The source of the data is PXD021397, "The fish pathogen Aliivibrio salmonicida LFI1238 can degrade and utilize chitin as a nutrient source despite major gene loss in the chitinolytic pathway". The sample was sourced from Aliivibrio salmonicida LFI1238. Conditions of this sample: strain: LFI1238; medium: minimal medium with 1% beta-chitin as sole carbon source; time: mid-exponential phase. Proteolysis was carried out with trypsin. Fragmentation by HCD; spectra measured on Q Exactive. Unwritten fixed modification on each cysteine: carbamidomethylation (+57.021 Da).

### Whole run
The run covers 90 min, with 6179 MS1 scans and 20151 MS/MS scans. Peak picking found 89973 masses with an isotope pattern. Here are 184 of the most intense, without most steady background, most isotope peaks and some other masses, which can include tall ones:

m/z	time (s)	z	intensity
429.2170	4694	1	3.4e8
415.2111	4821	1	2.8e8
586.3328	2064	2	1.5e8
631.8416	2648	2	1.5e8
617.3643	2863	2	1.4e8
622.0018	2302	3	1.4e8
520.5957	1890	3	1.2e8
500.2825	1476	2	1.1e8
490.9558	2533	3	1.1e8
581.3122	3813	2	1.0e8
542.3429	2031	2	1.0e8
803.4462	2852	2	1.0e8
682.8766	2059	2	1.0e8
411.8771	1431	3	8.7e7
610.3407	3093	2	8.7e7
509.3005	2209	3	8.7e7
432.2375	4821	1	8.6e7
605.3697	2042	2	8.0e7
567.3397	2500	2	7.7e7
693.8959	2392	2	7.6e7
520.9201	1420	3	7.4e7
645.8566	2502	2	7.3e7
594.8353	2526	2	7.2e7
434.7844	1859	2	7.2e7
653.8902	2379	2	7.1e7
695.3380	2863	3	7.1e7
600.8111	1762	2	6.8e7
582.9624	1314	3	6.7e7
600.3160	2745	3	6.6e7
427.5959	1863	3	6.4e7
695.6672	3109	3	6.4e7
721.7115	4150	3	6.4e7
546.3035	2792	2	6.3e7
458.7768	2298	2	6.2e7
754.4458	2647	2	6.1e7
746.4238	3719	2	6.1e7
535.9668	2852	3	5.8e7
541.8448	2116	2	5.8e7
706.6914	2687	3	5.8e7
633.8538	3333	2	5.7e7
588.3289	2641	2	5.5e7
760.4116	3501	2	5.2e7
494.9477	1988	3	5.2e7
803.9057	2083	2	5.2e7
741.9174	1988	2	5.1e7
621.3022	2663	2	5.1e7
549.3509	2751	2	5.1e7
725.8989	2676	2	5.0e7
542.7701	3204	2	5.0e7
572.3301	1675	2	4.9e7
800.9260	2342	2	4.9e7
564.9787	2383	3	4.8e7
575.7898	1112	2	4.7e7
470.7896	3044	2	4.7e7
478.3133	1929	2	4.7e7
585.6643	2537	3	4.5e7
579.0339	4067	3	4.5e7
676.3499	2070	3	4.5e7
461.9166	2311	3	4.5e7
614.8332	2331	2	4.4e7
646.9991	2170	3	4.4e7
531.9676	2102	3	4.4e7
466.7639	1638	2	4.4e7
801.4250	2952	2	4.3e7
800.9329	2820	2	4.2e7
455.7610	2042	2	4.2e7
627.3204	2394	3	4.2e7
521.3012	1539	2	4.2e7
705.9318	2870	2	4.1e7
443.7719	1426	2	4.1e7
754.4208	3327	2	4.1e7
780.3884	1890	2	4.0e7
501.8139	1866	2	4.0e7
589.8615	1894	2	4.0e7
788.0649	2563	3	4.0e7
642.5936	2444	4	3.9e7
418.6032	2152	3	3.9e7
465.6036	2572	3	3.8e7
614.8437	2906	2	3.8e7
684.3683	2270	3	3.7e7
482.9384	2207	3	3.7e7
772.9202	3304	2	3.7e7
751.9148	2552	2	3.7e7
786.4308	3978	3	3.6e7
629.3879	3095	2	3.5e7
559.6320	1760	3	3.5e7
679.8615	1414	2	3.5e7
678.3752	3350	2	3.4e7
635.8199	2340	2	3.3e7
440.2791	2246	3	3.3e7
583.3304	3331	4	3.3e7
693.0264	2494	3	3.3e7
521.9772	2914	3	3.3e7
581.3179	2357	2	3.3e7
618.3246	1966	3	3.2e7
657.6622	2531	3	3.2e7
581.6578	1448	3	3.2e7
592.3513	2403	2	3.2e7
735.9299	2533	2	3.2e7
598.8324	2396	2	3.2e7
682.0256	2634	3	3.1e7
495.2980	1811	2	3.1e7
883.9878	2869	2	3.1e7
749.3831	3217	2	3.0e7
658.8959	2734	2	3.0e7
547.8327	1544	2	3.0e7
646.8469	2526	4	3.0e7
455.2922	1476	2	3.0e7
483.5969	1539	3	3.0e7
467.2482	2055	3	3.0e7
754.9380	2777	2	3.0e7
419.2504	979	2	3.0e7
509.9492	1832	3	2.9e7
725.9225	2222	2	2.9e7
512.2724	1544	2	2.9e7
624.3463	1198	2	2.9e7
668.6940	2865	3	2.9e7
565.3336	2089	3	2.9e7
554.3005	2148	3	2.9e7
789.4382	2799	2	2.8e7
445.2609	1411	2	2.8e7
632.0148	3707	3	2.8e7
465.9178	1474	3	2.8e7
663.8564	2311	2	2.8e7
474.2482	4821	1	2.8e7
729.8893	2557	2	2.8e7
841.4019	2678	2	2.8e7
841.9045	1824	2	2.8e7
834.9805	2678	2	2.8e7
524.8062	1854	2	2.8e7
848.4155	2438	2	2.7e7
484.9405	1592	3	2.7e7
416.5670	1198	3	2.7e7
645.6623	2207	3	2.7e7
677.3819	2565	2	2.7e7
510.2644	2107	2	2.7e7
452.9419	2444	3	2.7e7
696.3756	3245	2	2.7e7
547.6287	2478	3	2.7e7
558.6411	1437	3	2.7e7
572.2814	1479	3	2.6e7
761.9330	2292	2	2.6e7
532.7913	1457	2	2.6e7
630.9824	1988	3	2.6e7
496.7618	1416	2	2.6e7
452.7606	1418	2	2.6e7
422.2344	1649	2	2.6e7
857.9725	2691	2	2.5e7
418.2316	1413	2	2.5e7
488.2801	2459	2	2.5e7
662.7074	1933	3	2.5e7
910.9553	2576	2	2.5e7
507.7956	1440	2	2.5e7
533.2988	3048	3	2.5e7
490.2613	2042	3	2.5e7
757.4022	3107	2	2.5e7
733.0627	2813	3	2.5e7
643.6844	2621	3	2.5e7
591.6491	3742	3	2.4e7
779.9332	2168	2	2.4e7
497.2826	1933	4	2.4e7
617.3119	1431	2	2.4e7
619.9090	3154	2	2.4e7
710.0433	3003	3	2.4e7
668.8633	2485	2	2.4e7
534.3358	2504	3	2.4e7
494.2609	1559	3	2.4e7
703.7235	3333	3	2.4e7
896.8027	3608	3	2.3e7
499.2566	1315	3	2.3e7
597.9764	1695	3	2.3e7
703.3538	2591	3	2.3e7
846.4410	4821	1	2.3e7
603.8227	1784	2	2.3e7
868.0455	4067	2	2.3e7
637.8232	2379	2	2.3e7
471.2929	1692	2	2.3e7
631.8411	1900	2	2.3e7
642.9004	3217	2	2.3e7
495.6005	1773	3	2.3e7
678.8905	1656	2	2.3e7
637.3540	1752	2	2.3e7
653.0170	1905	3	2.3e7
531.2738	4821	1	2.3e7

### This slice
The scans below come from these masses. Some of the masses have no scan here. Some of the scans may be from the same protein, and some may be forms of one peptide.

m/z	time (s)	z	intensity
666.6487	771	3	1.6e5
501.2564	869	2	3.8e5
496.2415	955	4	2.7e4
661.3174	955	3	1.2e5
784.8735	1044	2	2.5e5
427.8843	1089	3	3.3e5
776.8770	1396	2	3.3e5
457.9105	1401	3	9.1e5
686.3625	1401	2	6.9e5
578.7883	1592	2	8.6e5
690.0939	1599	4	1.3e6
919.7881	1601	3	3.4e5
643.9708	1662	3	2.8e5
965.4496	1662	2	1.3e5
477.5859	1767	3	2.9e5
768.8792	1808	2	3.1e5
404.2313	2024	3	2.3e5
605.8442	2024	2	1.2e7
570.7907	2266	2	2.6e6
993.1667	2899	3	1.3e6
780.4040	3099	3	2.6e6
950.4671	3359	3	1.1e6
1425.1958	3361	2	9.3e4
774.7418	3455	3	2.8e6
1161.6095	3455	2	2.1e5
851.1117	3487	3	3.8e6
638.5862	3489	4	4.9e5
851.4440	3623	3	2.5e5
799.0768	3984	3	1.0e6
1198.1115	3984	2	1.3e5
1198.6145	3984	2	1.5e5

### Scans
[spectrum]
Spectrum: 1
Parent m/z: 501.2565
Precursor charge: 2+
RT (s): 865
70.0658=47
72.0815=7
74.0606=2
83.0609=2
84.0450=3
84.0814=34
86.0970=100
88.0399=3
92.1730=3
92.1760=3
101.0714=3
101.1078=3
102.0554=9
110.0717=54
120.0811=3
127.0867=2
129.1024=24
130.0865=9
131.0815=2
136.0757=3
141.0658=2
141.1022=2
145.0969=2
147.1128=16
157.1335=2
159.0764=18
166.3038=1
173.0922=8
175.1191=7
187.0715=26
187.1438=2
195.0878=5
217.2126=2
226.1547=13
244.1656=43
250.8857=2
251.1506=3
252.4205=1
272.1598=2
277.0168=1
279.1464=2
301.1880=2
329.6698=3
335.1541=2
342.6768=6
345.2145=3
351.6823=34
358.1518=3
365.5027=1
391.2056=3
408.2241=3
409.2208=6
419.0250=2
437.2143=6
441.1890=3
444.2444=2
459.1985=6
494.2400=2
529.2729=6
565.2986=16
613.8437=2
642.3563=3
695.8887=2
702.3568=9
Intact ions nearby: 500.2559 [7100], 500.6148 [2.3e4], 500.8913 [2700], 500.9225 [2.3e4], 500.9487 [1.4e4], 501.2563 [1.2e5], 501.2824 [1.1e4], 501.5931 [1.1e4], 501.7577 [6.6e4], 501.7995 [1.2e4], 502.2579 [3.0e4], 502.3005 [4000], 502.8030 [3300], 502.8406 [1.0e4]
Fragment annotation:
147.1128	y1
244.1656	y2
345.2145	y3
565.2986	y5
702.3568	y6
351.6823	y6(2+)
408.2241	y7(2+)
187.0715	b2
437.2143	b4
494.2400	b5
129.1024	y1-H2O
130.0865	y1-NH3
226.1547	y2-H2O
342.6768	y6-H2O(2+)
88.0399	a1
159.0764	a2
272.1598	a3
409.2208	a4
195.0878	internal-HG
251.1506	internal-LH
358.1518	internal-HGY
459.1985	internal-HGYT
70.0658	Imm-P
74.0606	Imm-T
84.0814	Imm-K-NH3
86.0970	Imm-L/I
101.1078	Imm-K
110.0717	Imm-H
136.0757	Imm-Y
Peptide call: DALHGYTPK [99%]

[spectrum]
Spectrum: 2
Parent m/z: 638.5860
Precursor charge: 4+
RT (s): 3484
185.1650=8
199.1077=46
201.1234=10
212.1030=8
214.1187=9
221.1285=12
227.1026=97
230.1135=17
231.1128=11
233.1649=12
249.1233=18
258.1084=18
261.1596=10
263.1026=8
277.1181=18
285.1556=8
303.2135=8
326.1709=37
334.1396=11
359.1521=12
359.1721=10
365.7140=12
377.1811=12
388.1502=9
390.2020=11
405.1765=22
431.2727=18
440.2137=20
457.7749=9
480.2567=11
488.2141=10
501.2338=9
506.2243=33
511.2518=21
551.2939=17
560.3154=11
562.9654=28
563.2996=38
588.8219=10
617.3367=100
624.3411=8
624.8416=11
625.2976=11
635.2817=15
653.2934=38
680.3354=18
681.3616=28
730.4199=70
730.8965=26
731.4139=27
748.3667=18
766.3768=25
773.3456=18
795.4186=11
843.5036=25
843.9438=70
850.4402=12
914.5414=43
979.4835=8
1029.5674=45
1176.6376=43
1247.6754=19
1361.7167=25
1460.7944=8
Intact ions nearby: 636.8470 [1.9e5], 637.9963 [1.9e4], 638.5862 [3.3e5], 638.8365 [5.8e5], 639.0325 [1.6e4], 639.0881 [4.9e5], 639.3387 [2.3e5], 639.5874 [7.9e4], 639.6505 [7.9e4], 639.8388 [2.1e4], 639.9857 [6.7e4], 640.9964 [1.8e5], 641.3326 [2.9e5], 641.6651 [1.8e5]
Fragment annotation:
303.2135	y2
431.2727	y3
560.3154	y4
617.3367	y5
730.4199	y6
365.7140	y6(2+)
843.5036	y7
914.5414	y8
457.7749	y8(2+)
1029.5674	y9
1176.6376	y10
588.8219	y10(2+)
1247.6754	y11
624.3411	y11(2+)
1361.7167	y12
681.3616	y12(2+)
1460.7944	y13
730.8965	y13(2+)
795.4186	y14(2+)
843.9438	y15(2+)
562.9654	y15(3+)
249.1233	b2
377.1811	b3
506.2243	b4
653.2934	b5
766.3768	b6
231.1128	b2-H2O
359.1721	b3-H2O
488.2141	b4-H2O
635.2817	b5-H2O
748.3667	b6-H2O
221.1285	a2
625.2976	a5
199.1077	internal-PE-CO
212.1030	internal-TQ-H2O
214.1187	internal-VN
227.1026	internal-PE
230.1135	internal-TQ
233.1649	internal-FI-CO
258.1084	internal-QE
261.1596	internal-FI
263.1026	internal-FD
277.1181	internal-EF
285.1556	internal-VNA
326.1709	internal-VPE
334.1396	internal-AFD
390.2020	internal-EFI
405.1765	internal-QEF
440.2137	internal-PEVN
511.2518	internal-PEVNA
563.2996	y15(3+)+i
624.8416	y11(2+)+i
Peptide call: FTQEFIVPEVNAFDALLGEQKR [99%]

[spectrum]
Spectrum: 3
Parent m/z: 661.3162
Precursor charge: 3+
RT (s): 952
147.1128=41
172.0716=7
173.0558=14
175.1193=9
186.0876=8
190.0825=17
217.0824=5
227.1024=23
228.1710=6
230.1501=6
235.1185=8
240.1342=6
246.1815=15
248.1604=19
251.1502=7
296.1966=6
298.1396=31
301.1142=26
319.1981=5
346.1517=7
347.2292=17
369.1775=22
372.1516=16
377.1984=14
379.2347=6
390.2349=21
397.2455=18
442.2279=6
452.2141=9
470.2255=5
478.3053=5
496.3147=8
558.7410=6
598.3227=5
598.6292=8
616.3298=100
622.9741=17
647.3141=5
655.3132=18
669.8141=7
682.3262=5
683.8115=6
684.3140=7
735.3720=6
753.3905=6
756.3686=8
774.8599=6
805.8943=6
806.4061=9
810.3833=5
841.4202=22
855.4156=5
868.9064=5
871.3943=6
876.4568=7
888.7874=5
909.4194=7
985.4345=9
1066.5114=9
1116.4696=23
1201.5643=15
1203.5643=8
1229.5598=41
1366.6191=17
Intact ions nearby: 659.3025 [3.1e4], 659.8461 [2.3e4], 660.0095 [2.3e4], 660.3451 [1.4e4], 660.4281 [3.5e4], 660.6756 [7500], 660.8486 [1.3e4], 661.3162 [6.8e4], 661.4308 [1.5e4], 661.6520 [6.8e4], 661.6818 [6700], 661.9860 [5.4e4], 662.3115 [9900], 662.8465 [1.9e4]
Fragment annotation:
147.1128	y1
248.1604	y2
319.1981	y3
390.2349	y4
616.3298	y6
753.3905	y7
377.1984	y7(2+)
805.8943	y14(2+)
841.4202	y15(2+)
622.9741	y17(3+)
173.0558	b2
301.1142	b3
372.1516	b4
756.3686	b7
871.3943	b8
985.4345	b9
1116.4696	b10
558.7410	b10(2+)
1229.5598	b11
1366.6191	b12
683.8115	b12(2+)
230.1501	y2-H2O
598.3227	y6-H2O
735.3720	y7-H2O
909.4194	b17-H2O(2+)
1201.5643	a11
655.3132	p-H2O(3+)
186.0876	internal-GQ
227.1024	internal-PE
235.1185	internal-HP
251.1502	internal-LH
298.1396	internal-PEA
369.1775	internal-PEAA
470.2255	internal-PEAAT
684.3140	b12(2+)+i
Peptide call: DGQAVERDNMLHPEAATK [99%]

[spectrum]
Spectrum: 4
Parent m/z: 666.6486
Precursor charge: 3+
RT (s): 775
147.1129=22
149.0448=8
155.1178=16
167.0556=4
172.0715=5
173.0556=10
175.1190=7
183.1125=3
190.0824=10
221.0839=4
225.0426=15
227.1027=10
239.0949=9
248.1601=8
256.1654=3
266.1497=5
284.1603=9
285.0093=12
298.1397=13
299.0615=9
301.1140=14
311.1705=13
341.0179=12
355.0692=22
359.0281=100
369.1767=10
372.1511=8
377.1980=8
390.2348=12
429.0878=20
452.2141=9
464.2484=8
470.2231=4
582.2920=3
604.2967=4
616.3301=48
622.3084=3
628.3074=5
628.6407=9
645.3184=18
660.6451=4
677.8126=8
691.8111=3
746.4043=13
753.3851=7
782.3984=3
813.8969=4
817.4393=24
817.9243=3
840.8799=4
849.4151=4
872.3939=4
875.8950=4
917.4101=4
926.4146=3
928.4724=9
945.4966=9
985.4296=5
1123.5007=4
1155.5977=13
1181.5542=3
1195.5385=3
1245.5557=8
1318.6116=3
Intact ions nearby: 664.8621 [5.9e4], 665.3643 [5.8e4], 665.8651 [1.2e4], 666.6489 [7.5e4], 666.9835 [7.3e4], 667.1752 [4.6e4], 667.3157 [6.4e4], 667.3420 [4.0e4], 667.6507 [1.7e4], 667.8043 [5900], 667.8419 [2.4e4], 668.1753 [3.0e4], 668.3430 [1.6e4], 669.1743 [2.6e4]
Relative to scan 3, the neutral mass is about 16.00 Da heavier. Shared peaks include that scan's b4, b9, y1, y2, y4, y6, y7 and y7(2+). Shifted by that mass, divided by the ion's charge: that scan's b11 to 1245.5557, b12(2+) to 691.8111, y14(2+) to 813.8969, y15(2+) to 849.4151, y17(3+) to 628.3074.
Fragment annotation:
147.1129	y1
248.1601	y2
390.2348	y4
616.3301	y6
753.3851	y7
377.1980	y7(2+)
813.8969	y14(2+)
849.4151	y15(2+)
628.3074	y17(3+)
173.0556	b2
301.1140	b3
372.1511	b4
985.4296	b9
1245.5557	b11
691.8111	b12(2+)
875.8950	b16(2+)
926.4146	b17(2+)
1181.5542	b11-CH4SO
1318.6116	b12-CH4SO
917.4101	b17-H2O(2+)
645.3184	p-CH4SO(3+)
660.6451	p-H2O(3+)
298.1397	internal-PEA
369.1767	internal-PEAA
470.2231	internal-PEAAT
628.6407	y17(3+)+i
Peptide call: DGQAVERDNM(+15.99)LHPEAATK [99%]

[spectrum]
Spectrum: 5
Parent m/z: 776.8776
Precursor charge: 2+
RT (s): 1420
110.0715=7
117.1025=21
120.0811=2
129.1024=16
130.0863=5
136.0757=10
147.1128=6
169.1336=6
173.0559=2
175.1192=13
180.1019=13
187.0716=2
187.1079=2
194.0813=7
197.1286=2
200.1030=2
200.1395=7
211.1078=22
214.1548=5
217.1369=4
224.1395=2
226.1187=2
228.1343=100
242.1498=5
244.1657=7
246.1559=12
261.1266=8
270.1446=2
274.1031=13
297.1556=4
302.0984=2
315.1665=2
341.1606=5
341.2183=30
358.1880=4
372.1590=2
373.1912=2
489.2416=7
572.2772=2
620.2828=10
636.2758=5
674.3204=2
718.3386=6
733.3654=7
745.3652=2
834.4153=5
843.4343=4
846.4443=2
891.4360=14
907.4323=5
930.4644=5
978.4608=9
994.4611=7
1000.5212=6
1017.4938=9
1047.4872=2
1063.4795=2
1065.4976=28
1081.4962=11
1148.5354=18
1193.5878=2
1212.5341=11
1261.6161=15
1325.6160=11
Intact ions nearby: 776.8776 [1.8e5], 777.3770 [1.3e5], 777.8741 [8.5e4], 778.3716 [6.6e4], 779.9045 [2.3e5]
Fragment annotation:
175.1192	y1
246.1559	y2
489.2416	y4
620.2828	y5
733.3654	y6
834.4153	y7
891.4360	y8
978.4608	y9
1065.4976	y10
1212.5341	y11
1325.6160	y12
228.1343	b2
341.2183	b3
1148.5354	y11-CH4SO
1261.6161	y12-CH4SO
718.3386	y13-H2O(2+)
211.1078	b2-NH3
1047.4872	b10-NH3
200.1395	a2
214.1548	internal-QL-CO
242.1498	internal-QL
261.1266	internal-LM(+15.99)
Peptide call: VQLM(+15.99)SSGTIMNEAR [99%]

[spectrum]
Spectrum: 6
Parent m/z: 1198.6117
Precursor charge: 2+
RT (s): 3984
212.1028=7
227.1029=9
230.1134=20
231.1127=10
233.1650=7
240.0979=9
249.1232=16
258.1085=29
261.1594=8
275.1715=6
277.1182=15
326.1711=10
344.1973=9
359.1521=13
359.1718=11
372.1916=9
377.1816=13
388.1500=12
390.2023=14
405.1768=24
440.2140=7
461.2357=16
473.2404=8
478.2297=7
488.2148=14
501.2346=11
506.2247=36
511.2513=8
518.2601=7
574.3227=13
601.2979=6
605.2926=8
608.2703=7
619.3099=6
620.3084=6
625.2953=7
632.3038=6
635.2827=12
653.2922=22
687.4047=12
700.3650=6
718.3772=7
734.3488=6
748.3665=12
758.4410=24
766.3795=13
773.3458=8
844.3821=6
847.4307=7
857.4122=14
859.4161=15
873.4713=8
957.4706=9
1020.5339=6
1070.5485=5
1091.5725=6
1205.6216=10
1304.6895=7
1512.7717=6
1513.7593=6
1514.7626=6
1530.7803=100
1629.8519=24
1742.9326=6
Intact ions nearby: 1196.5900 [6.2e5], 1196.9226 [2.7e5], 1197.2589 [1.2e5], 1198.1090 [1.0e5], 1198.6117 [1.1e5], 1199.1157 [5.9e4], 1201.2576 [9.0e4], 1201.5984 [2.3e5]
Fragment annotation:
275.1715	y2
461.2357	y4
574.3227	y5
687.4047	y6
758.4410	y7
873.4713	y8
1020.5339	y9
1091.5725	y10
1205.6216	y11
1304.6895	y12
1530.7803	y14
1629.8519	y15
1742.9326	y16
249.1232	b2
377.1816	b3
506.2247	b4
653.2922	b5
766.3795	b6
1512.7717	y14-H2O
1513.7593	y14-NH3
231.1127	b2-H2O
359.1718	b3-H2O
488.2148	b4-H2O
635.2827	b5-H2O
748.3665	b6-H2O
847.4307	b7-H2O
478.2297	a4
625.2953	a5
212.1028	internal-TQ-H2O
227.1029	internal-PE
230.1134	internal-TQ
233.1650	internal-FI-CO
240.0979	internal-QE-H2O
258.1085	internal-QE
261.1594	internal-FI
277.1182	internal-EF
326.1711	internal-VPE
372.1916	internal-EFI-H2O
390.2023	internal-EFI
405.1768	internal-QEF
440.2140	internal-PEVN
511.2513	internal-PEVNA
518.2601	internal-QEFI
1514.7626	y14-NH3+i
Peptide call: FTQEFIVPEVNAFDALLGEQK as its M+1 isotope [99%]

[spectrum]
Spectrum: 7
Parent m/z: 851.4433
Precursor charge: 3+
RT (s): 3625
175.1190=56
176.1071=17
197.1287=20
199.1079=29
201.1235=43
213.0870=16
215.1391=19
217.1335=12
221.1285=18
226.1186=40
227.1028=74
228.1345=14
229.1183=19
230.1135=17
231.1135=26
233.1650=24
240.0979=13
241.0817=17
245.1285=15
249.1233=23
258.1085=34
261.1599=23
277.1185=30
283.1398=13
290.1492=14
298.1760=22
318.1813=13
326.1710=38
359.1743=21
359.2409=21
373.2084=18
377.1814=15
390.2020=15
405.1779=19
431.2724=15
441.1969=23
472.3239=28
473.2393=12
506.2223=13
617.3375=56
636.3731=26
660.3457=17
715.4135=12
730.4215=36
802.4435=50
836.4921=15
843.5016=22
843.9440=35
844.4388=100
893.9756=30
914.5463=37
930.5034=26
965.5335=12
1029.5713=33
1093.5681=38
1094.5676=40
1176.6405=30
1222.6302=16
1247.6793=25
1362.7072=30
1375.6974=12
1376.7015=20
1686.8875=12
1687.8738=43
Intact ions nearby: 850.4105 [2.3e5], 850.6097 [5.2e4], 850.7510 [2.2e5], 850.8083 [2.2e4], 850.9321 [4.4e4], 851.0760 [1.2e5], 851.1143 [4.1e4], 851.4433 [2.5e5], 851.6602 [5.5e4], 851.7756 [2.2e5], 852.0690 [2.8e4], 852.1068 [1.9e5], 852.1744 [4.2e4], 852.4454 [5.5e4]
Compared with scan 2, the neutral mass is about 0.99 Da heavier. Recurring here: that scan's y3, y5, y6, y7, y8, y9, y10 and y11. Shifted by that mass, divided by the ion's charge: scan 2's y12 to 1362.7072, y15(2+) to 844.4388.
Fragment annotation:
175.1190	y1
431.2724	y3
617.3375	y5
730.4215	y6
843.5016	y7
914.5463	y8
1029.5713	y9
1176.6405	y10
1247.6793	y11
1362.7072	y12
1687.8738	y15
844.4388	y15(2+)
893.9756	y16(2+)
249.1233	b2
377.1814	b3
506.2223	b4
231.1135	b2-H2O
359.1743	b3-H2O
221.1285	a2
326.1710	internal-VPE
390.2020	internal-EFI
405.1779	internal-QEF
441.1969	internal-PEVN(+0.98)
Peptide call: FTQEFIVPEVN(+0.98)AFDALLGEQKR [98%]

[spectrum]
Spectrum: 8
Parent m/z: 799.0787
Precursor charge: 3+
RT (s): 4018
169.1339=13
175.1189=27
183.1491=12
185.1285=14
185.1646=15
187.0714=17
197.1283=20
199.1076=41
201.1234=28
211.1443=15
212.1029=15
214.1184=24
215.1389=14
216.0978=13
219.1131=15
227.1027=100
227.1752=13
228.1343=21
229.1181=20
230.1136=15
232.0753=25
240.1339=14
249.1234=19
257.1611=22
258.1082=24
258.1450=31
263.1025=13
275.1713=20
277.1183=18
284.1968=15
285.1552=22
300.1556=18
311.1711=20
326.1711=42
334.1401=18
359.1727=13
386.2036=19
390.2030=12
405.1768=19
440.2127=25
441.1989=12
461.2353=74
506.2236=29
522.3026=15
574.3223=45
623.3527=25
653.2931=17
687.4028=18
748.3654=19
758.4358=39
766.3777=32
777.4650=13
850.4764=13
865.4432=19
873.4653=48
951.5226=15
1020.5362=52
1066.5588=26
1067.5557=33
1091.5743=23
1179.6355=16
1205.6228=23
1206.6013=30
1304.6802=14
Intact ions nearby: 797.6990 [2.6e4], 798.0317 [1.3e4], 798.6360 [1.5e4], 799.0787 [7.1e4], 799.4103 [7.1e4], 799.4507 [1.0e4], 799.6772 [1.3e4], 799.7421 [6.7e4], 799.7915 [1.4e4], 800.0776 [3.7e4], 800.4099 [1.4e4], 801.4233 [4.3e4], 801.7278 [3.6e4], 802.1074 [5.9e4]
Against scan 2, this peptide measures about 156.10 Da lighter. Shared peaks include that scan's b2, b4, b5 and b6. Shifted by that mass: that scan's y3 to 275.1713 (y2 here), y5 to 461.2353 (y4 here), y6 to 574.3223 (y5 here), y7 to 687.4028 (y6 here), y8 to 758.4358 (y7 here).
Fragment annotation:
275.1713	y2
461.2353	y4
574.3223	y5
687.4028	y6
758.4358	y7
873.4653	y8
1020.5362	y9
1091.5743	y10
1205.6228	y11
1304.6802	y12
249.1234	b2
506.2236	b4
653.2931	b5
766.3777	b6
865.4432	b7
257.1611	y2-H2O
258.1450	y2-NH3
386.2036	y3-H2O
359.1727	b3-H2O
748.3654	b6-H2O
284.1968	internal-LLG
285.1552	internal-VNA
300.1556	internal-DAL
326.1711	internal-VPE
334.1401	internal-AFD
390.2030	internal-EFI
405.1768	internal-QEF
440.2127	internal-PEVN
Peptide call: FTQEFIVPEVNAFDALLGEQK [99%]

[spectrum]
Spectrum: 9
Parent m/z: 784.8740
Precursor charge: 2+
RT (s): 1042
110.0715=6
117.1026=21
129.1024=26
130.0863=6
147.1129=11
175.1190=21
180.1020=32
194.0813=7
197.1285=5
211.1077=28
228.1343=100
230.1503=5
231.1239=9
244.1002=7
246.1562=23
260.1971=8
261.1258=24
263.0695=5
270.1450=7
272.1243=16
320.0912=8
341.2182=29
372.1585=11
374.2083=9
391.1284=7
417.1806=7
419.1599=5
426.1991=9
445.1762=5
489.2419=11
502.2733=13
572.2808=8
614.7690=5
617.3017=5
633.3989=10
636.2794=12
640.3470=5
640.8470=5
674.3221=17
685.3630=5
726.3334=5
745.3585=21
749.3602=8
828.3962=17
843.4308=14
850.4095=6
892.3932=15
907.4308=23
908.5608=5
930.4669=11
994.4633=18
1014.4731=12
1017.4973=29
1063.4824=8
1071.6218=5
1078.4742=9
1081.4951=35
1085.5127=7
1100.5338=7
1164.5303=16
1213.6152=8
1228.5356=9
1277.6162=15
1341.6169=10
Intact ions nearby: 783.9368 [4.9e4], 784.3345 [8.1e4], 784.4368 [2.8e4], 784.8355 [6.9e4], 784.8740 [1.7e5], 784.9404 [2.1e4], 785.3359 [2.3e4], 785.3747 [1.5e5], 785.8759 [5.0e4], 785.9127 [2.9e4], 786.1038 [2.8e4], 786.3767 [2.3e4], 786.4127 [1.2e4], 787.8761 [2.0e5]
Compared with scan 5, the neutral mass is about 15.99 Da heavier. The peaks in common include scan 5's b2, b3, y1, y2 and y4. Shifted by that mass: scan 5's y5 to 636.2794, y6 to 749.3602, y7 to 850.4095, y8 to 907.4308, y9 to 994.4633.
Fragment annotation:
175.1190	y1
246.1562	y2
489.2419	y4
636.2794	y5
749.3602	y6
850.4095	y7
907.4308	y8
994.4633	y9
1081.4951	y10
1228.5356	y11
614.7690	y11(2+)
1341.6169	y12
228.1343	b2
341.2182	b3
572.2808	y5-CH4SO
685.3630	y6-CH4SO
843.4308	y8-CH4SO
930.4669	y9-CH4SO
1017.4973	y10-CH4SO
1164.5303	y11-CH4SO
1277.6162	y12-CH4SO
726.3334	y13-H2O(2+)
211.1077	b2-NH3
1063.4824	b10-NH3
261.1258	internal-LM(+15.99)
391.1284	internal-M(+15.99)NE
Peptide call: VQLM(+15.99)SSGTIM(+15.99)NEAR [99%]

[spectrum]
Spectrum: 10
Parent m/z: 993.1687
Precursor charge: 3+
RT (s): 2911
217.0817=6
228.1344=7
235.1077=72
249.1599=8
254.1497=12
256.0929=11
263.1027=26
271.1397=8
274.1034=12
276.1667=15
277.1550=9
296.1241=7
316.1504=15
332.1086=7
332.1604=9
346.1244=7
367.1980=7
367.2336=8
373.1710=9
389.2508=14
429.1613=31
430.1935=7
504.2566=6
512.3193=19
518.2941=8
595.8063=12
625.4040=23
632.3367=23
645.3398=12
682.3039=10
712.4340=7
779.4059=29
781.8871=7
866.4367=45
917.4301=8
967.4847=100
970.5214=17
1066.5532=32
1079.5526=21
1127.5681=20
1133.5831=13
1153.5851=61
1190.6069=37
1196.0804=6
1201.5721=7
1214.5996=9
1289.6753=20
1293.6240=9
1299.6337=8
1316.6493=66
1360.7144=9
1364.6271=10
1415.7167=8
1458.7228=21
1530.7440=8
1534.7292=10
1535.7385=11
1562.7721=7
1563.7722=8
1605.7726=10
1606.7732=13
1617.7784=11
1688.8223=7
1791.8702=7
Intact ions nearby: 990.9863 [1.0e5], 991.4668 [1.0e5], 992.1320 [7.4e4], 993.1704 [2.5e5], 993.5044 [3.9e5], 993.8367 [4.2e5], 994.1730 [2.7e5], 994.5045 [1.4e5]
Fragment annotation:
276.1667	y2
389.2508	y3
518.2941	y4
632.3367	y5
779.4059	y6
866.4367	y7
967.4847	y8
1066.5532	y9
1153.5851	y10
1316.6493	y11
1415.7167	y12
1530.7440	y13
1617.7784	y14
1688.8223	y15
512.3193	b5
625.4040	b6
712.4340	b7
970.5214	b9
1133.5831	b10
1190.6069	b11
595.8063	b11(2+)
1289.6753	b12
645.3398	b12(2+)
1360.7144	b13
1562.7721	b15
781.8871	b15(2+)
1299.6337	y11-NH3
254.1497	b3-NH3
217.0817	internal-SE
228.1344	internal-GVA
235.1077	internal-SF
256.0929	internal-ASD-H2O
271.1397	internal-AAQ
274.1034	internal-ASD
346.1244	internal-SEE
373.1710	internal-VASD
1563.7722	b15+i
Peptide call: KAAQILSEEYGVASDVYSVTSFNELTR [99%]
Probably mixed in: SLDVNPFSPIGVDEDQVR [z=2] - b3 316.1504, y8 917.4301, b11 1127.5681, y11 1214.5996, y13 1458.7228

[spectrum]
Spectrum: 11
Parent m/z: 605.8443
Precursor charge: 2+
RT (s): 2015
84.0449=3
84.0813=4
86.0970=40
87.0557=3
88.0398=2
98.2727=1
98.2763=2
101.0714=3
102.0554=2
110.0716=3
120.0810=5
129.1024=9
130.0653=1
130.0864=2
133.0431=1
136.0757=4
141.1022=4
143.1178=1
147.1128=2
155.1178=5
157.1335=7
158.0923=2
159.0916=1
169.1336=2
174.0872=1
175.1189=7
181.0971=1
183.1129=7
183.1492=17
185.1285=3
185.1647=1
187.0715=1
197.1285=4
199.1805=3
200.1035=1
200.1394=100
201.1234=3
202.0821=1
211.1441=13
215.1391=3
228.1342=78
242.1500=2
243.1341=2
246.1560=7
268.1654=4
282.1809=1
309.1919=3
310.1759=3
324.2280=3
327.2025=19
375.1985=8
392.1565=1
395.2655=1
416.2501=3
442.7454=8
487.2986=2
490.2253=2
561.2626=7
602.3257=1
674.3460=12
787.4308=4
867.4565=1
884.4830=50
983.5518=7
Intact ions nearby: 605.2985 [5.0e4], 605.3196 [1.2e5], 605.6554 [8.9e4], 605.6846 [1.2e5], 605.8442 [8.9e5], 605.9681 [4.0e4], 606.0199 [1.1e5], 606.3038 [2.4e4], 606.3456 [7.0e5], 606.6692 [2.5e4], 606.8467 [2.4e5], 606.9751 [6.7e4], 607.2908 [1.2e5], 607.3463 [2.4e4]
Fragment annotation:
175.1189	y1
246.1560	y2
375.1985	y3
490.2253	y4
561.2626	y5
674.3460	y6
787.4308	y7
884.4830	y8
442.7454	y8(2+)
983.5518	y9
228.1342	b2
327.2025	b3
158.0923	y1-NH3
867.4565	y8-NH3
309.1919	b3-H2O
310.1759	b3-NH3
87.0557	a1
200.1394	a2
157.1335	internal-IA-CO
169.1336	internal-VP-CO
183.1492	internal-PI-CO
185.1285	internal-IA
187.0715	internal-AD
197.1285	internal-VP
211.1441	internal-PI
324.2280	internal-PII
395.2655	internal-PIIA
84.0449	Imm-E-H2O
86.0970	Imm-L/I
88.0398	Imm-D
102.0554	Imm-E
Peptide call: NIVPIIADEAR [99%]

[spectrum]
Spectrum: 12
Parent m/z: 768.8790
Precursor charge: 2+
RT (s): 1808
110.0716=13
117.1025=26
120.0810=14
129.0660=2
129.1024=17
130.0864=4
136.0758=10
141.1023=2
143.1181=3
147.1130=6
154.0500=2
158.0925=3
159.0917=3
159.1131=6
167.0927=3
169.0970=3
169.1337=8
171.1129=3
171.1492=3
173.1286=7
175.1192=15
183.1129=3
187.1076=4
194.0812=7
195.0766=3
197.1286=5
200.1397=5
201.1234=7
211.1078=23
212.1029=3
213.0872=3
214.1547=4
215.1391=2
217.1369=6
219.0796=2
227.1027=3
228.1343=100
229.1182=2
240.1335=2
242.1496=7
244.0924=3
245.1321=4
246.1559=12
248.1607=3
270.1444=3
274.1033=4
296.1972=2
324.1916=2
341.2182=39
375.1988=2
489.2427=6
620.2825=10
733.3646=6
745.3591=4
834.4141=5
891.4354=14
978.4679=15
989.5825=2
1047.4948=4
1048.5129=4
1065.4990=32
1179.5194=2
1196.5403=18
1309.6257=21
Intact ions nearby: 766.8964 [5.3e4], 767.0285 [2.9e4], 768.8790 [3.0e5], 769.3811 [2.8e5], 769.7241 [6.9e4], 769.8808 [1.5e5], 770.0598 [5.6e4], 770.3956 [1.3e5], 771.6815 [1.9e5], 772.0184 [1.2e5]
Compared with scan 5, this peptide measures about 16.00 Da lighter. Shared peaks include scan 5's y2, y4, y5, y6, y7, y8, y9 and y10. Shifted by that mass: that scan's y11 to 1196.5403, y12 to 1309.6257.
Fragment annotation:
175.1192	y1
246.1559	y2
375.1988	y3
489.2427	y4
620.2825	y5
733.3646	y6
834.4141	y7
891.4354	y8
978.4679	y9
1065.4990	y10
1196.5403	y11
1309.6257	y12
228.1343	b2
341.2182	b3
1048.5129	b10
158.0925	y1-NH3
1047.4948	y10-H2O
1179.5194	y11-NH3
211.1078	b2-NH3
324.1916	b3-NH3
200.1397	a2
197.1286	internal-TI-H2O
214.1547	internal-QL-CO
215.1391	internal-TI
217.1369	internal-LM-CO
219.0796	internal-MS
242.1496	internal-QL
244.0924	internal-NE
245.1321	internal-LM
Peptide call: VQLMSSGTIMNEAR [99%]

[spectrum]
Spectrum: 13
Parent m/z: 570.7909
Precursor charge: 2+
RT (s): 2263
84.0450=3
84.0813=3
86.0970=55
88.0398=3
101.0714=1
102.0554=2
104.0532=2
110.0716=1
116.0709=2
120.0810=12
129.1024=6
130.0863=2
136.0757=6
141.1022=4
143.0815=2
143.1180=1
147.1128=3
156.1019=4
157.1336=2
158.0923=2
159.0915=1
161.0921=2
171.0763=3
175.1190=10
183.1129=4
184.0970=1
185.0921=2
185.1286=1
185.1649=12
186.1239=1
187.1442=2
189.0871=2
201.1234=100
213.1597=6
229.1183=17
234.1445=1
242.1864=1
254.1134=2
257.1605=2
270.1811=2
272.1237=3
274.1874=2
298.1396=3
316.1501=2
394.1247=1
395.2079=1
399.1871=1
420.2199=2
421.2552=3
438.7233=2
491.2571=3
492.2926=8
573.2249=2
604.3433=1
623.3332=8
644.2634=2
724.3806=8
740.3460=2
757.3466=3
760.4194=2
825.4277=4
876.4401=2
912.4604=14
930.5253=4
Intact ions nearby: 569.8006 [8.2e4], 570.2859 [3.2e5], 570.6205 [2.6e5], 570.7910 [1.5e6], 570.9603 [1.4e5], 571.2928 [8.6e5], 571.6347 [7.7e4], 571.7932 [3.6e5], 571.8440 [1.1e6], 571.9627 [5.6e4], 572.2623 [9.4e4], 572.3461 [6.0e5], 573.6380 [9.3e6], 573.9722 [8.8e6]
Fragment annotation:
175.1190	y1
274.1874	y2
421.2552	y3
492.2926	y4
623.3332	y5
724.3806	y6
825.4277	y7
912.4604	y8
229.1183	b2
316.1501	b3
158.0923	y1-NH3
257.1605	y2-NH3
298.1396	b3-H2O
399.1871	b4-H2O
88.0398	a1
201.1234	a2
161.0921	internal-ST-CO
171.0763	internal-ST-H2O
189.0871	internal-ST
86.0970	Imm-L/I
104.0532	Imm-M
120.0810	Imm-F
Peptide call: DISTTMAFVR [99%]
Probably mixed in: DRGEDALIVYDDLSK [z=3] - y1 147.1128, y2 234.1445, b5 573.2249, b6 644.2634, y6 740.3460, b7 757.3466

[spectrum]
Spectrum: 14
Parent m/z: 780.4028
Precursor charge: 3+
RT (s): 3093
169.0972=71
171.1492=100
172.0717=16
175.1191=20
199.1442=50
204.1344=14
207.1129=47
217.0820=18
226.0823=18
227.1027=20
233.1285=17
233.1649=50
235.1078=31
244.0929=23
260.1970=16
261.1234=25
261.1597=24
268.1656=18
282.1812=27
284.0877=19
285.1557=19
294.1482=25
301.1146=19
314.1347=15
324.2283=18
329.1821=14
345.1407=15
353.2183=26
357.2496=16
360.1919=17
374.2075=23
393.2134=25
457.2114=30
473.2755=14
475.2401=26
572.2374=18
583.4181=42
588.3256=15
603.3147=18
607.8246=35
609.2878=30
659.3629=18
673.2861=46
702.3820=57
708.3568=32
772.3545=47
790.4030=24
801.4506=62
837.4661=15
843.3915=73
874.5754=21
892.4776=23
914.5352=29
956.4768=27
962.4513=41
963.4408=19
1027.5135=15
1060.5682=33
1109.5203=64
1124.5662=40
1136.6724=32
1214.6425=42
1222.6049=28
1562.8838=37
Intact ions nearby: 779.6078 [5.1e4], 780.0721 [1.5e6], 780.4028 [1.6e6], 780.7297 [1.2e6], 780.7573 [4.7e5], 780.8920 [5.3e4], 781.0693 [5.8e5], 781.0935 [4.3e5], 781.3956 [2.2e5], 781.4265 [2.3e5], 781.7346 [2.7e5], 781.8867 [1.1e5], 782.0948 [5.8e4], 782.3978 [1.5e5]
Fragment annotation:
294.1482	y2
457.2114	y3
572.2374	y4
673.2861	y5
772.3545	y6
843.3915	y7
956.4768	y8
1027.5135	y9
1124.5662	y10
360.1919	b3
473.2755	b4
702.3820	b6
801.4506	b7
914.5352	b8
1214.6425	b11
393.2134	y3-CH4SO
609.2878	y5-CH4SO
708.3568	y6-CH4SO
892.4776	y8-CH4SO
1060.5682	y10-CH4SO
282.1812	internal-PAI
285.1557	internal-LGN
301.1146	internal-GNE
329.1821	internal-TQV
353.2183	internal-PAIA
374.2075	internal-PYI
603.3147	internal-PYITQ
Peptide call: VPYITQVLGNEPAIAVTDYM(+15.99)K as its M+1 isotope [95%]

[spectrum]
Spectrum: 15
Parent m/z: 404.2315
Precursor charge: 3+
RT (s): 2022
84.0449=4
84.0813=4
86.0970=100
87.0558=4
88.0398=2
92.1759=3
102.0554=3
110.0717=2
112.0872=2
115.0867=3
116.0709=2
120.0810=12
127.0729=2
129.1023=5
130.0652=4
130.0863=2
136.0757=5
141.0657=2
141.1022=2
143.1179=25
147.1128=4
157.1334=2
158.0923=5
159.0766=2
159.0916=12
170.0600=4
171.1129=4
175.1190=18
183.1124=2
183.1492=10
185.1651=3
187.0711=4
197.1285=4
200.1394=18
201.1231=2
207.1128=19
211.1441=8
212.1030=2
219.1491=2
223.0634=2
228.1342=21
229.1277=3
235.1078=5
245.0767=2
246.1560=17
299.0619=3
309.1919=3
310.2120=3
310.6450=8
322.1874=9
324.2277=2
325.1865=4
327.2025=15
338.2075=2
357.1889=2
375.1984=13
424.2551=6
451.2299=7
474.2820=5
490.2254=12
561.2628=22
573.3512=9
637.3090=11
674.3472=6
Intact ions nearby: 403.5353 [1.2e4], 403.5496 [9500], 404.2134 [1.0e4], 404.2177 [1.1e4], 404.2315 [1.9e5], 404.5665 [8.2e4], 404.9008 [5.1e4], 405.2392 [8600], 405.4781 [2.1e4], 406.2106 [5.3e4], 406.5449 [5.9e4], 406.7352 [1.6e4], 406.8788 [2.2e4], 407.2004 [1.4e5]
The same neutral mass as scan 11, at another charge and at about the same time. Shared peaks include scan 11's b2, b3, y1, y2, y3, y4, y5 and y6.
Fragment annotation:
175.1190	y1
246.1560	y2
375.1984	y3
490.2254	y4
561.2628	y5
674.3472	y6
228.1342	b2
327.2025	b3
424.2551	b4
158.0923	y1-NH3
229.1277	y2-NH3
357.1889	y3-H2O
309.1919	b3-H2O
87.0558	a1
200.1394	a2
159.0766	internal-AD-CO
183.1492	internal-PI-CO
187.0711	internal-AD
197.1285	internal-VP
211.1441	internal-PI
245.0767	internal-DE
310.2120	internal-IVP
324.2277	internal-PII
84.0449	Imm-E-H2O
86.0970	Imm-L/I
88.0398	Imm-D
102.0554	Imm-E
112.0872	Imm-R-NH3
Peptide call: NIVPIIADEAR [99%]

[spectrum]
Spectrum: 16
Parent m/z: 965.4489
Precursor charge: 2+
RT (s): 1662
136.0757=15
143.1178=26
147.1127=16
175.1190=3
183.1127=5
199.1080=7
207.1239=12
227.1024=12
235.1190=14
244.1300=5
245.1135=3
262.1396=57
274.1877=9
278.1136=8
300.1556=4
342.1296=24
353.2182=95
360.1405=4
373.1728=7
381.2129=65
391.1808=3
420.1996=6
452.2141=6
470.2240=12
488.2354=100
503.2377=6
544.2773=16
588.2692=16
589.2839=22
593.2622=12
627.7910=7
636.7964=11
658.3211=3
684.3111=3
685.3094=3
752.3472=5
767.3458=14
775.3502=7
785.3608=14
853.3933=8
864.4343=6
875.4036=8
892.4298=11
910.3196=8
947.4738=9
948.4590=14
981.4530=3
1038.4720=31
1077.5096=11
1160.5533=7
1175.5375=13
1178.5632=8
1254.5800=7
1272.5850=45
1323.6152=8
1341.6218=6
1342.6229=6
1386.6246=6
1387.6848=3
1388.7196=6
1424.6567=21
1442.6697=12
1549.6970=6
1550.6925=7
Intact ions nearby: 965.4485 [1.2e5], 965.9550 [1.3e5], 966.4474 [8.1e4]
Fragment annotation:
147.1127	y1
262.1396	y2
391.1808	y3
488.2354	y4
589.2839	y5
752.3472	y6
853.3933	y7
981.4530	y8
1038.4720	y9
1175.5375	y10
588.2692	y10(2+)
1272.5850	y11
636.7964	y11(2+)
1386.6246	y12
1549.6970	y13
775.3502	y13(2+)
381.2129	b4
544.2773	b5
658.3211	b6
892.4298	b8
1077.5096	b10
1178.5632	b11
1341.6218	b12
1442.6697	b13
244.1300	y2-H2O
245.1135	y2-NH3
373.1728	y3-H2O
470.2240	y4-H2O
1254.5800	y11-H2O
627.7910	y11-H2O(2+)
685.3094	y12-NH3(2+)
875.4036	b8-NH3
1160.5533	b11-H2O
1323.6152	b12-H2O
1424.6567	b13-H2O
183.1127	a2
353.2182	a4
864.4343	a8
199.1080	internal-TP
207.1239	internal-PH-CO
227.1024	internal-PE
235.1190	internal-PH
278.1136	internal-YN
342.1296	internal-PED
420.1996	internal-PHGQ
684.3111	internal-PHGQTY
136.0757	Imm-Y
1342.6229	b12+i
1550.6925	y13+i
Peptide call: (-17.03)-QVGIYNPHGQTYTPEDK [90%]

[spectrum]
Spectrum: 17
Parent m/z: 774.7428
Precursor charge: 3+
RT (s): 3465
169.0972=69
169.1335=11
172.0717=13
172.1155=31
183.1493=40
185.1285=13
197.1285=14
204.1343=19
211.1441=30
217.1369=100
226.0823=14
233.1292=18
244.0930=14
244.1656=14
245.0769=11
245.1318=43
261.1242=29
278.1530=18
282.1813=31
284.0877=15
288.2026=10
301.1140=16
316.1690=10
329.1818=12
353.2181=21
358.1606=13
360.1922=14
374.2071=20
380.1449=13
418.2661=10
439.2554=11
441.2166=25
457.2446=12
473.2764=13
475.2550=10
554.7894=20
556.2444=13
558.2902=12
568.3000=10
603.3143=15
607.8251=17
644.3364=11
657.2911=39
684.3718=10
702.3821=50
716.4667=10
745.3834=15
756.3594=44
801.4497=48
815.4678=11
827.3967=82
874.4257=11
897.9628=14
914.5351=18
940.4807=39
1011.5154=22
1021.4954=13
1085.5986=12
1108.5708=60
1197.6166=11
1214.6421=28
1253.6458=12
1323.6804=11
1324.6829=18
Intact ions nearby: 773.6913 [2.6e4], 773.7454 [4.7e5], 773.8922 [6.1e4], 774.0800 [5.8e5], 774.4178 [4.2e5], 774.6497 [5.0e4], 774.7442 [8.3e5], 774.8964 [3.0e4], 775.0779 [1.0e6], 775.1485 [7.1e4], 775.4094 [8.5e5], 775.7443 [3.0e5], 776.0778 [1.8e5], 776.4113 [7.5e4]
Fragment annotation:
278.1530	y2
441.2166	y3
556.2444	y4
657.2911	y5
756.3594	y6
827.3967	y7
940.4807	y8
1011.5154	y9
1108.5708	y10
554.7894	y10(2+)
197.1285	b2
360.1922	b3
473.2764	b4
702.3821	b6
801.4497	b7
914.5351	b8
1085.5986	b10
1214.6421	b11
261.1242	y2-NH3
684.3718	b6-H2O
1197.6166	b11-NH3
169.1335	a2
169.0972	internal-PA
172.0717	internal-GN
185.1285	internal-AI
226.0823	internal-NE-H2O
244.0930	internal-NE
282.1813	internal-PAI
301.1140	internal-GNE
329.1818	internal-TQV
353.2181	internal-PAIA
374.2071	internal-PYI
380.1449	internal-TDY
475.2550	internal-PYIT
603.3143	internal-PYITQ
Peptide call: VPYITQVLGNEPAIAVTDYMK [99%]

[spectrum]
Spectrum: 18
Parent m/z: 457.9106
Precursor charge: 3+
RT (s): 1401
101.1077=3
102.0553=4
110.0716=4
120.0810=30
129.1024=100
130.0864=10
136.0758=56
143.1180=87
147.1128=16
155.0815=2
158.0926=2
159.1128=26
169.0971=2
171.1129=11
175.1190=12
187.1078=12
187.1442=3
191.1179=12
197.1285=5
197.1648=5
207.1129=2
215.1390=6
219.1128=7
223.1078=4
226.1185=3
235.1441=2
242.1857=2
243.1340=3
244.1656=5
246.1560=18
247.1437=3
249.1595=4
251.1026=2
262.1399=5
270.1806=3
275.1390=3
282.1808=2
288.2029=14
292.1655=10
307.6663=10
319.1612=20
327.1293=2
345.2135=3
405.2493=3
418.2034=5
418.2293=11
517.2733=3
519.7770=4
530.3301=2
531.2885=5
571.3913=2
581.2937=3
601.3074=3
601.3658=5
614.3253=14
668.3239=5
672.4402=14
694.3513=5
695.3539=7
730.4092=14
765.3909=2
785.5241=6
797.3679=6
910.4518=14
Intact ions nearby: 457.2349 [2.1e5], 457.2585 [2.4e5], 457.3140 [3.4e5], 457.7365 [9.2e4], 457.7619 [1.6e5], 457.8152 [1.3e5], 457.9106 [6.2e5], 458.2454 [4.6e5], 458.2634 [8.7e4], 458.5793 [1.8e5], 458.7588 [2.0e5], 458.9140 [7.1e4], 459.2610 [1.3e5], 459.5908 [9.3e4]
Fragment annotation:
147.1128	y1
262.1399	y2
319.1612	y3
418.2293	y4
581.2937	y5
668.3239	y6
797.3679	y7
910.4518	y8
519.7770	y9(2+)
601.3074	y10(2+)
171.1129	b2
129.1024	y1-H2O
130.0864	y1-NH3
143.1180	a2
405.2493	internal-IYK
101.1077	Imm-K
102.0553	Imm-E
136.0758	Imm-Y
Peptide call: GIYKLESYVGDK [99%]
Probably mixed in: FAYLGDAR [z=2] - y1 175.1190, b2 219.1128, y2 246.1560, y4 418.2034, y5 531.2885, y6 694.3513, y7 765.3909

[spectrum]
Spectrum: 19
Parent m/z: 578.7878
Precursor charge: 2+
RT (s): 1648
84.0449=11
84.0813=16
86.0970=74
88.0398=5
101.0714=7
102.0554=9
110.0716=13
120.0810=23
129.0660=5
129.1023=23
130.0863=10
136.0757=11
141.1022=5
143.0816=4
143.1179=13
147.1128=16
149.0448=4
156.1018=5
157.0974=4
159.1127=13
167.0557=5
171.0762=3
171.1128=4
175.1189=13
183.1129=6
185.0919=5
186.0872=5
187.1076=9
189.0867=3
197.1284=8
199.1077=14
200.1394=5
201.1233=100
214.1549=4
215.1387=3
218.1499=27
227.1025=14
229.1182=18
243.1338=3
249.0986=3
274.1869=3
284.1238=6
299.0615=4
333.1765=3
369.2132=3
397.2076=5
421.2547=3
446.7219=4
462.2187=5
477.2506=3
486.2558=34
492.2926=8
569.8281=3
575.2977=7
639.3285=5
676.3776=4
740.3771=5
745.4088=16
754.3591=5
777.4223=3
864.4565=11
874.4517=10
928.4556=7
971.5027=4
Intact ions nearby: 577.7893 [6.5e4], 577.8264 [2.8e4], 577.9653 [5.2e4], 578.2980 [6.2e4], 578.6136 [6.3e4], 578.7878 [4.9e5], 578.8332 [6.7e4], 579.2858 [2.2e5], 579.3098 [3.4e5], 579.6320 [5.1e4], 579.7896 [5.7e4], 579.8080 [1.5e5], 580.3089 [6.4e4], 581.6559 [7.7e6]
Relative to scan 13, this peptide measures about 15.99 Da heavier. Shared peaks include scan 13's b2, y1, y2, y3 and y4. Shifted by that mass: scan 13's y5 to 639.3285, y6 to 740.3771, y8 to 928.4556.
Fragment annotation:
175.1189	y1
274.1869	y2
421.2547	y3
492.2926	y4
639.3285	y5
740.3771	y6
928.4556	y8
229.1182	b2
676.3776	y6-CH4SO
777.4223	y7-CH4SO
864.4565	y8-CH4SO
88.0398	a1
201.1233	a2
86.0970	Imm-L/I
120.0810	Imm-F
Peptide call: DISTTM(+15.99)AFVR [99%]
Probably mixed in: VSPEGIIEDAK [z=2] - y1 147.1128, b2 187.1076, y2 218.1499, y3 333.1765, y4 462.2187, y7 745.4088, y8 874.4517, y9 971.5027

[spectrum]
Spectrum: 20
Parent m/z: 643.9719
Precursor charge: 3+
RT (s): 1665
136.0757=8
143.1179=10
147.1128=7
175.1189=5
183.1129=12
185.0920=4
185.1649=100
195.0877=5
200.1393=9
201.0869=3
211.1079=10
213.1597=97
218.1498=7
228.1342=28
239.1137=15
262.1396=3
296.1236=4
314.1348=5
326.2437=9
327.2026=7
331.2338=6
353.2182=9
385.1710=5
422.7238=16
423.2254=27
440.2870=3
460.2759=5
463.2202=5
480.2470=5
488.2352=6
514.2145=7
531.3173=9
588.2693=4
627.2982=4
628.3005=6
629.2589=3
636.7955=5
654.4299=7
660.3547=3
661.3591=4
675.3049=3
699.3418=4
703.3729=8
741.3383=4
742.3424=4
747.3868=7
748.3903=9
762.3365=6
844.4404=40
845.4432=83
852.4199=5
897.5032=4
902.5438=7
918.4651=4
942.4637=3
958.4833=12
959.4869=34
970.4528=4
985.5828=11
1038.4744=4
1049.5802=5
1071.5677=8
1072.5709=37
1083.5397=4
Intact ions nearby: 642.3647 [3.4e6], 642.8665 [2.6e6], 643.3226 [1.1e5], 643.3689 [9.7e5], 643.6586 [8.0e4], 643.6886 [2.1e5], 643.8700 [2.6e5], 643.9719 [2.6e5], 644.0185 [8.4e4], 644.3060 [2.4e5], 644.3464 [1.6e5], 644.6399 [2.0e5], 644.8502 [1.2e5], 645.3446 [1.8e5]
Same neutral mass as scan 16, at another charge and at about the same time. Shared peaks include that scan's y1, y2, y4, y9, y10(2+) and y11(2+).
Fragment annotation:
147.1128	y1
262.1396	y2
488.2352	y4
1038.4744	y9
588.2693	y10(2+)
636.7955	y11(2+)
211.1079	b2
183.1129	a2
136.0757	Imm-Y
Peptide call: (-17.03)-QVGIYNPHGQTYTPEDK [90%]

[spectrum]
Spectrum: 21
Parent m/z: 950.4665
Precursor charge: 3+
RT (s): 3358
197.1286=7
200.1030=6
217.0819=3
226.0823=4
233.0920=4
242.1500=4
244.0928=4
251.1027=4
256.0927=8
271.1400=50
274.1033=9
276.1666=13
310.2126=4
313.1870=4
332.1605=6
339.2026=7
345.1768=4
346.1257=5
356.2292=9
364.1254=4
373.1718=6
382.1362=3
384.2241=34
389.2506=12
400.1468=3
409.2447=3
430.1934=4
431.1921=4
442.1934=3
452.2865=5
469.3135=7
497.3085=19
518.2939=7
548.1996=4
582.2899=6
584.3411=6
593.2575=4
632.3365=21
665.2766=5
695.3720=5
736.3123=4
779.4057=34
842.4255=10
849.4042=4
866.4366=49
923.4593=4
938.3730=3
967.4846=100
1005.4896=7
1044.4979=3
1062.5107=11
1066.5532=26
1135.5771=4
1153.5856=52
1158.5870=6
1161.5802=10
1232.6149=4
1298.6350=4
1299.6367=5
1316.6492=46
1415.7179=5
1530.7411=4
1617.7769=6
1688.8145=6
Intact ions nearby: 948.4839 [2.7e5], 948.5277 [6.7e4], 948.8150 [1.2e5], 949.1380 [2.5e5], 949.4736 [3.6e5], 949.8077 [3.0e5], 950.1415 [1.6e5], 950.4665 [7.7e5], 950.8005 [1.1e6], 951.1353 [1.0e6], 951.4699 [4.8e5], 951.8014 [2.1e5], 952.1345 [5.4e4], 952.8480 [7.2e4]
Compared with scan 10, the neutral mass is about 128.11 Da lighter. The peaks in common include scan 10's y8, y9, y10, y11, y12, y13, y14 and y15. Shifted by that mass: that scan's b6 to 497.3085 (b5 here), b7 to 584.3411 (b6 here), b9 to 842.4255 (b8 here), b10 to 1005.4896 (b9 here), b11 to 1062.5107 (b10 here).
Fragment annotation:
276.1666	y2
389.2506	y3
518.2939	y4
632.3365	y5
779.4057	y6
866.4366	y7
967.4846	y8
1066.5532	y9
1153.5856	y10
1316.6492	y11
1415.7179	y12
1530.7411	y13
1617.7769	y14
1688.8145	y15
271.1400	b3
384.2241	b4
497.3085	b5
584.3411	b6
842.4255	b8
1005.4896	b9
1062.5107	b10
1161.5802	b11
1232.6149	b12
849.4042	y7-NH3
1135.5771	y10-H2O
1298.6350	y11-H2O
695.3720	b7-H2O
1044.4979	b10-H2O
356.2292	a4
469.3135	a5
200.1030	internal-AQ
217.0819	internal-SE
226.0823	internal-NE-H2O
233.0920	internal-YS-H2O
242.1500	internal-QI
244.0928	internal-NE
251.1027	internal-YS
256.0927	internal-ASD-H2O
274.1033	internal-ASD
313.1870	internal-AQI
346.1257	internal-SEE
373.1718	internal-VASD
1299.6367	y11-H2O+i
Peptide call: AAQILSEEYGVASDVYSVTSFNELTR [99%]

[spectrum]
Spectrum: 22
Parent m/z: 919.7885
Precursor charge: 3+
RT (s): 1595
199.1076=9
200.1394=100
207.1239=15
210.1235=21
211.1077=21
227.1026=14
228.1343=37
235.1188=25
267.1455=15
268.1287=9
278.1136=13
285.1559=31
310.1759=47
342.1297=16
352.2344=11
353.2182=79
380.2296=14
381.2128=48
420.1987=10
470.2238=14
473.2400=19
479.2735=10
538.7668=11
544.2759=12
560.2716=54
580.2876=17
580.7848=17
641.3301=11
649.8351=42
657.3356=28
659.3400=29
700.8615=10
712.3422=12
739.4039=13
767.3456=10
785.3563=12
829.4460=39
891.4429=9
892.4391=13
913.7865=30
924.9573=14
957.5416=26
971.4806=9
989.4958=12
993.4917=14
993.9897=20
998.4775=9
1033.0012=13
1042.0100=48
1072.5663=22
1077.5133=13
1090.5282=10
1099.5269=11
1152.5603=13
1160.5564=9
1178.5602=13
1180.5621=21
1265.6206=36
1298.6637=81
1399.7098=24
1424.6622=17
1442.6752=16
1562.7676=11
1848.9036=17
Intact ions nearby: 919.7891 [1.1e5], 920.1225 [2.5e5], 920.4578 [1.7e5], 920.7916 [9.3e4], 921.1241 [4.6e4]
Fragment annotation:
310.1759	y2
473.2400	y3
560.2716	y4
659.3400	y5
829.4460	y7
957.5416	y8
479.2735	y8(2+)
1072.5663	y9
1298.6637	y11
649.8351	y11(2+)
1399.7098	y12
1562.7676	y13
1848.9036	y16
924.9573	y16(2+)
993.4917	y17(2+)
1042.0100	y18(2+)
1180.5621	y20(2+)
1265.6206	y22(2+)
228.1343	b2
285.1559	b3
641.3301	y5-H2O
1033.0012	y18-H2O(2+)
210.1235	b2-H2O
211.1077	b2-NH3
267.1455	b3-H2O
268.1287	b3-NH3
380.2296	b4-H2O
381.2128	b4-NH3
544.2759	b5-NH3
657.3356	b6-H2O
891.4429	b8-H2O
892.4391	b8-NH3
1077.5133	b10-NH3
538.7668	b10-H2O(2+)
1178.5602	b11-NH3
1442.6752	b13-NH3
200.1394	a2
913.7865	p-H2O(3+)
199.1076	internal-TP
207.1239	internal-PH-CO
227.1026	internal-PE
235.1188	internal-PH
278.1136	internal-YN
342.1297	internal-PED
420.1987	internal-PHGQ
470.2238	internal-PEDK
993.9897	y17(2+)+i
Peptide call: QVGIYNPHGQTYTPEDKGIVSYYK [99%]

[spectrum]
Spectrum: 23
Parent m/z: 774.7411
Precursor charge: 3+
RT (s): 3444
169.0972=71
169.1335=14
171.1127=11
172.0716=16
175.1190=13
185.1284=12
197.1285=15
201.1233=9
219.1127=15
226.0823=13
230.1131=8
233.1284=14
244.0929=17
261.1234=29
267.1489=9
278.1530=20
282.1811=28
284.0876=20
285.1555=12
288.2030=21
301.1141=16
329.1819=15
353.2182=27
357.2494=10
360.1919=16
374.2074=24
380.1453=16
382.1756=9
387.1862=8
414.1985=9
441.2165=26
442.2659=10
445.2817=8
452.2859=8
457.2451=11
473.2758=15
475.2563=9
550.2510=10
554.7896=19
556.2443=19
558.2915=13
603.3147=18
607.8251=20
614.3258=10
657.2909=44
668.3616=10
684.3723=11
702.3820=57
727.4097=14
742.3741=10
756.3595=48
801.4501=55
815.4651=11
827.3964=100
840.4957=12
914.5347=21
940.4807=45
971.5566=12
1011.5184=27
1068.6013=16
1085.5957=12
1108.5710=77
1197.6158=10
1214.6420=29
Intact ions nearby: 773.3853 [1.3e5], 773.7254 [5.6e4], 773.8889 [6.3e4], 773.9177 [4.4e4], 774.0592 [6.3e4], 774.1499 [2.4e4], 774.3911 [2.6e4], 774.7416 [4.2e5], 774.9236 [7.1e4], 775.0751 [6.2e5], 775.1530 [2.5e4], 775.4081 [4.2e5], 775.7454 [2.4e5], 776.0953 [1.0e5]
The same precursor as scan 17 and at about the same time. Recurring here: that scan's y4, y5, y6, y7, y8, y9, y10 and y10(2+).
Fragment annotation:
278.1530	y2
441.2165	y3
556.2443	y4
657.2909	y5
756.3595	y6
827.3964	y7
414.1985	y7(2+)
940.4807	y8
1011.5184	y9
1108.5710	y10
554.7896	y10(2+)
197.1285	b2
360.1919	b3
473.2758	b4
702.3820	b6
801.4501	b7
914.5347	b8
971.5566	b9
1085.5957	b10
1214.6420	b11
261.1234	y2-NH3
684.3723	b6-H2O
1197.6158	b11-NH3
169.1335	a2
445.2817	a4
169.0972	internal-PA
171.1127	internal-LG
172.0716	internal-GN
185.1284	internal-AI
201.1233	internal-VT
226.0823	internal-NE-H2O
230.1131	internal-TQ
244.0929	internal-NE
282.1811	internal-PAI
285.1555	internal-LGN
301.1141	internal-GNE
329.1819	internal-TQV
353.2182	internal-PAIA
374.2074	internal-PYI
380.1453	internal-TDY
387.1862	internal-AVTD
442.2659	internal-ITQV
452.2859	internal-PAIAV
475.2563	internal-PYIT
603.3147	internal-PYITQ
Peptide call: VPYITQVLGNEPAIAVTDYMK [99%]

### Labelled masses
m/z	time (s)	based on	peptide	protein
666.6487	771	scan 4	DGQAVERDNM(+15.99)LHPEAATK	aceE
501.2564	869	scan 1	DALHGYTPK	aceE
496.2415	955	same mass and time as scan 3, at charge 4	DGQAVERDNMLHPEAATK	aceE
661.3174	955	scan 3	DGQAVERDNMLHPEAATK	aceE
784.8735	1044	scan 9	VQLM(+15.99)SSGTIM(+15.99)NEAR	aceE
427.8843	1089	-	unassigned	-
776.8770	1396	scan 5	VQLM(+15.99)SSGTIMNEAR	aceE
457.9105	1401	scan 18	GIYKLESYVGDK	aceE
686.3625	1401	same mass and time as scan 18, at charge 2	GIYKLESYVGDK	aceE
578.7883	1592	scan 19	DISTTM(+15.99)AFVR	aceE
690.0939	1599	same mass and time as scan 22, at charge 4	QVGIYNPHGQTYTPEDKGIVSYYK	aceE
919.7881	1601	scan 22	QVGIYNPHGQTYTPEDKGIVSYYK	aceE
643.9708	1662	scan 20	(-17.03)-QVGIYNPHGQTYTPEDK	aceE
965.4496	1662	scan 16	(-17.03)-QVGIYNPHGQTYTPEDK	aceE
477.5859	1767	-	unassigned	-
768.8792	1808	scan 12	VQLMSSGTIMNEAR	aceE
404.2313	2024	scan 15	NIVPIIADEAR	aceE
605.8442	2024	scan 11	NIVPIIADEAR	aceE
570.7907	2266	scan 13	DISTTMAFVR	aceE
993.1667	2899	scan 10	KAAQILSEEYGVASDVYSVTSFNELTR	aceE
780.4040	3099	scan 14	VPYITQVLGNEPAIAVTDYM(+15.99)K as its M+1 isotope	aceE
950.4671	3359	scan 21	AAQILSEEYGVASDVYSVTSFNELTR	aceE
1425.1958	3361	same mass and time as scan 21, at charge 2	AAQILSEEYGVASDVYSVTSFNELTR	aceE
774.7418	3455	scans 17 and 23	VPYITQVLGNEPAIAVTDYMK	aceE
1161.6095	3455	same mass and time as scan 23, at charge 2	VPYITQVLGNEPAIAVTDYMK	aceE
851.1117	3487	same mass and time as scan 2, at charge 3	FTQEFIVPEVNAFDALLGEQKR	aceE
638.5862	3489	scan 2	FTQEFIVPEVNAFDALLGEQKR	aceE
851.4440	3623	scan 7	FTQEFIVPEVN(+0.98)AFDALLGEQKR	aceE
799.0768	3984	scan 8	FTQEFIVPEVNAFDALLGEQK	aceE
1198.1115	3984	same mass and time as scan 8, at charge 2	FTQEFIVPEVNAFDALLGEQK	aceE
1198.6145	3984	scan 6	FTQEFIVPEVNAFDALLGEQK as its M+1 isotope	aceE

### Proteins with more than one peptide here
- Scans 1, 2, 3, 4, 5, 6, 7, 8, 9, 10, 11, 12, 13, 14, 15, 16, 17, 18, 19, 20, 21, 22 and 23: 13 peptides of Pyruvate dehydrogenase E1 component (aceE, B6ELF6). These scans cover residues 457-465, 470-501, 515-525, 535-558, 713-724 and 727-806 of its 887 residues.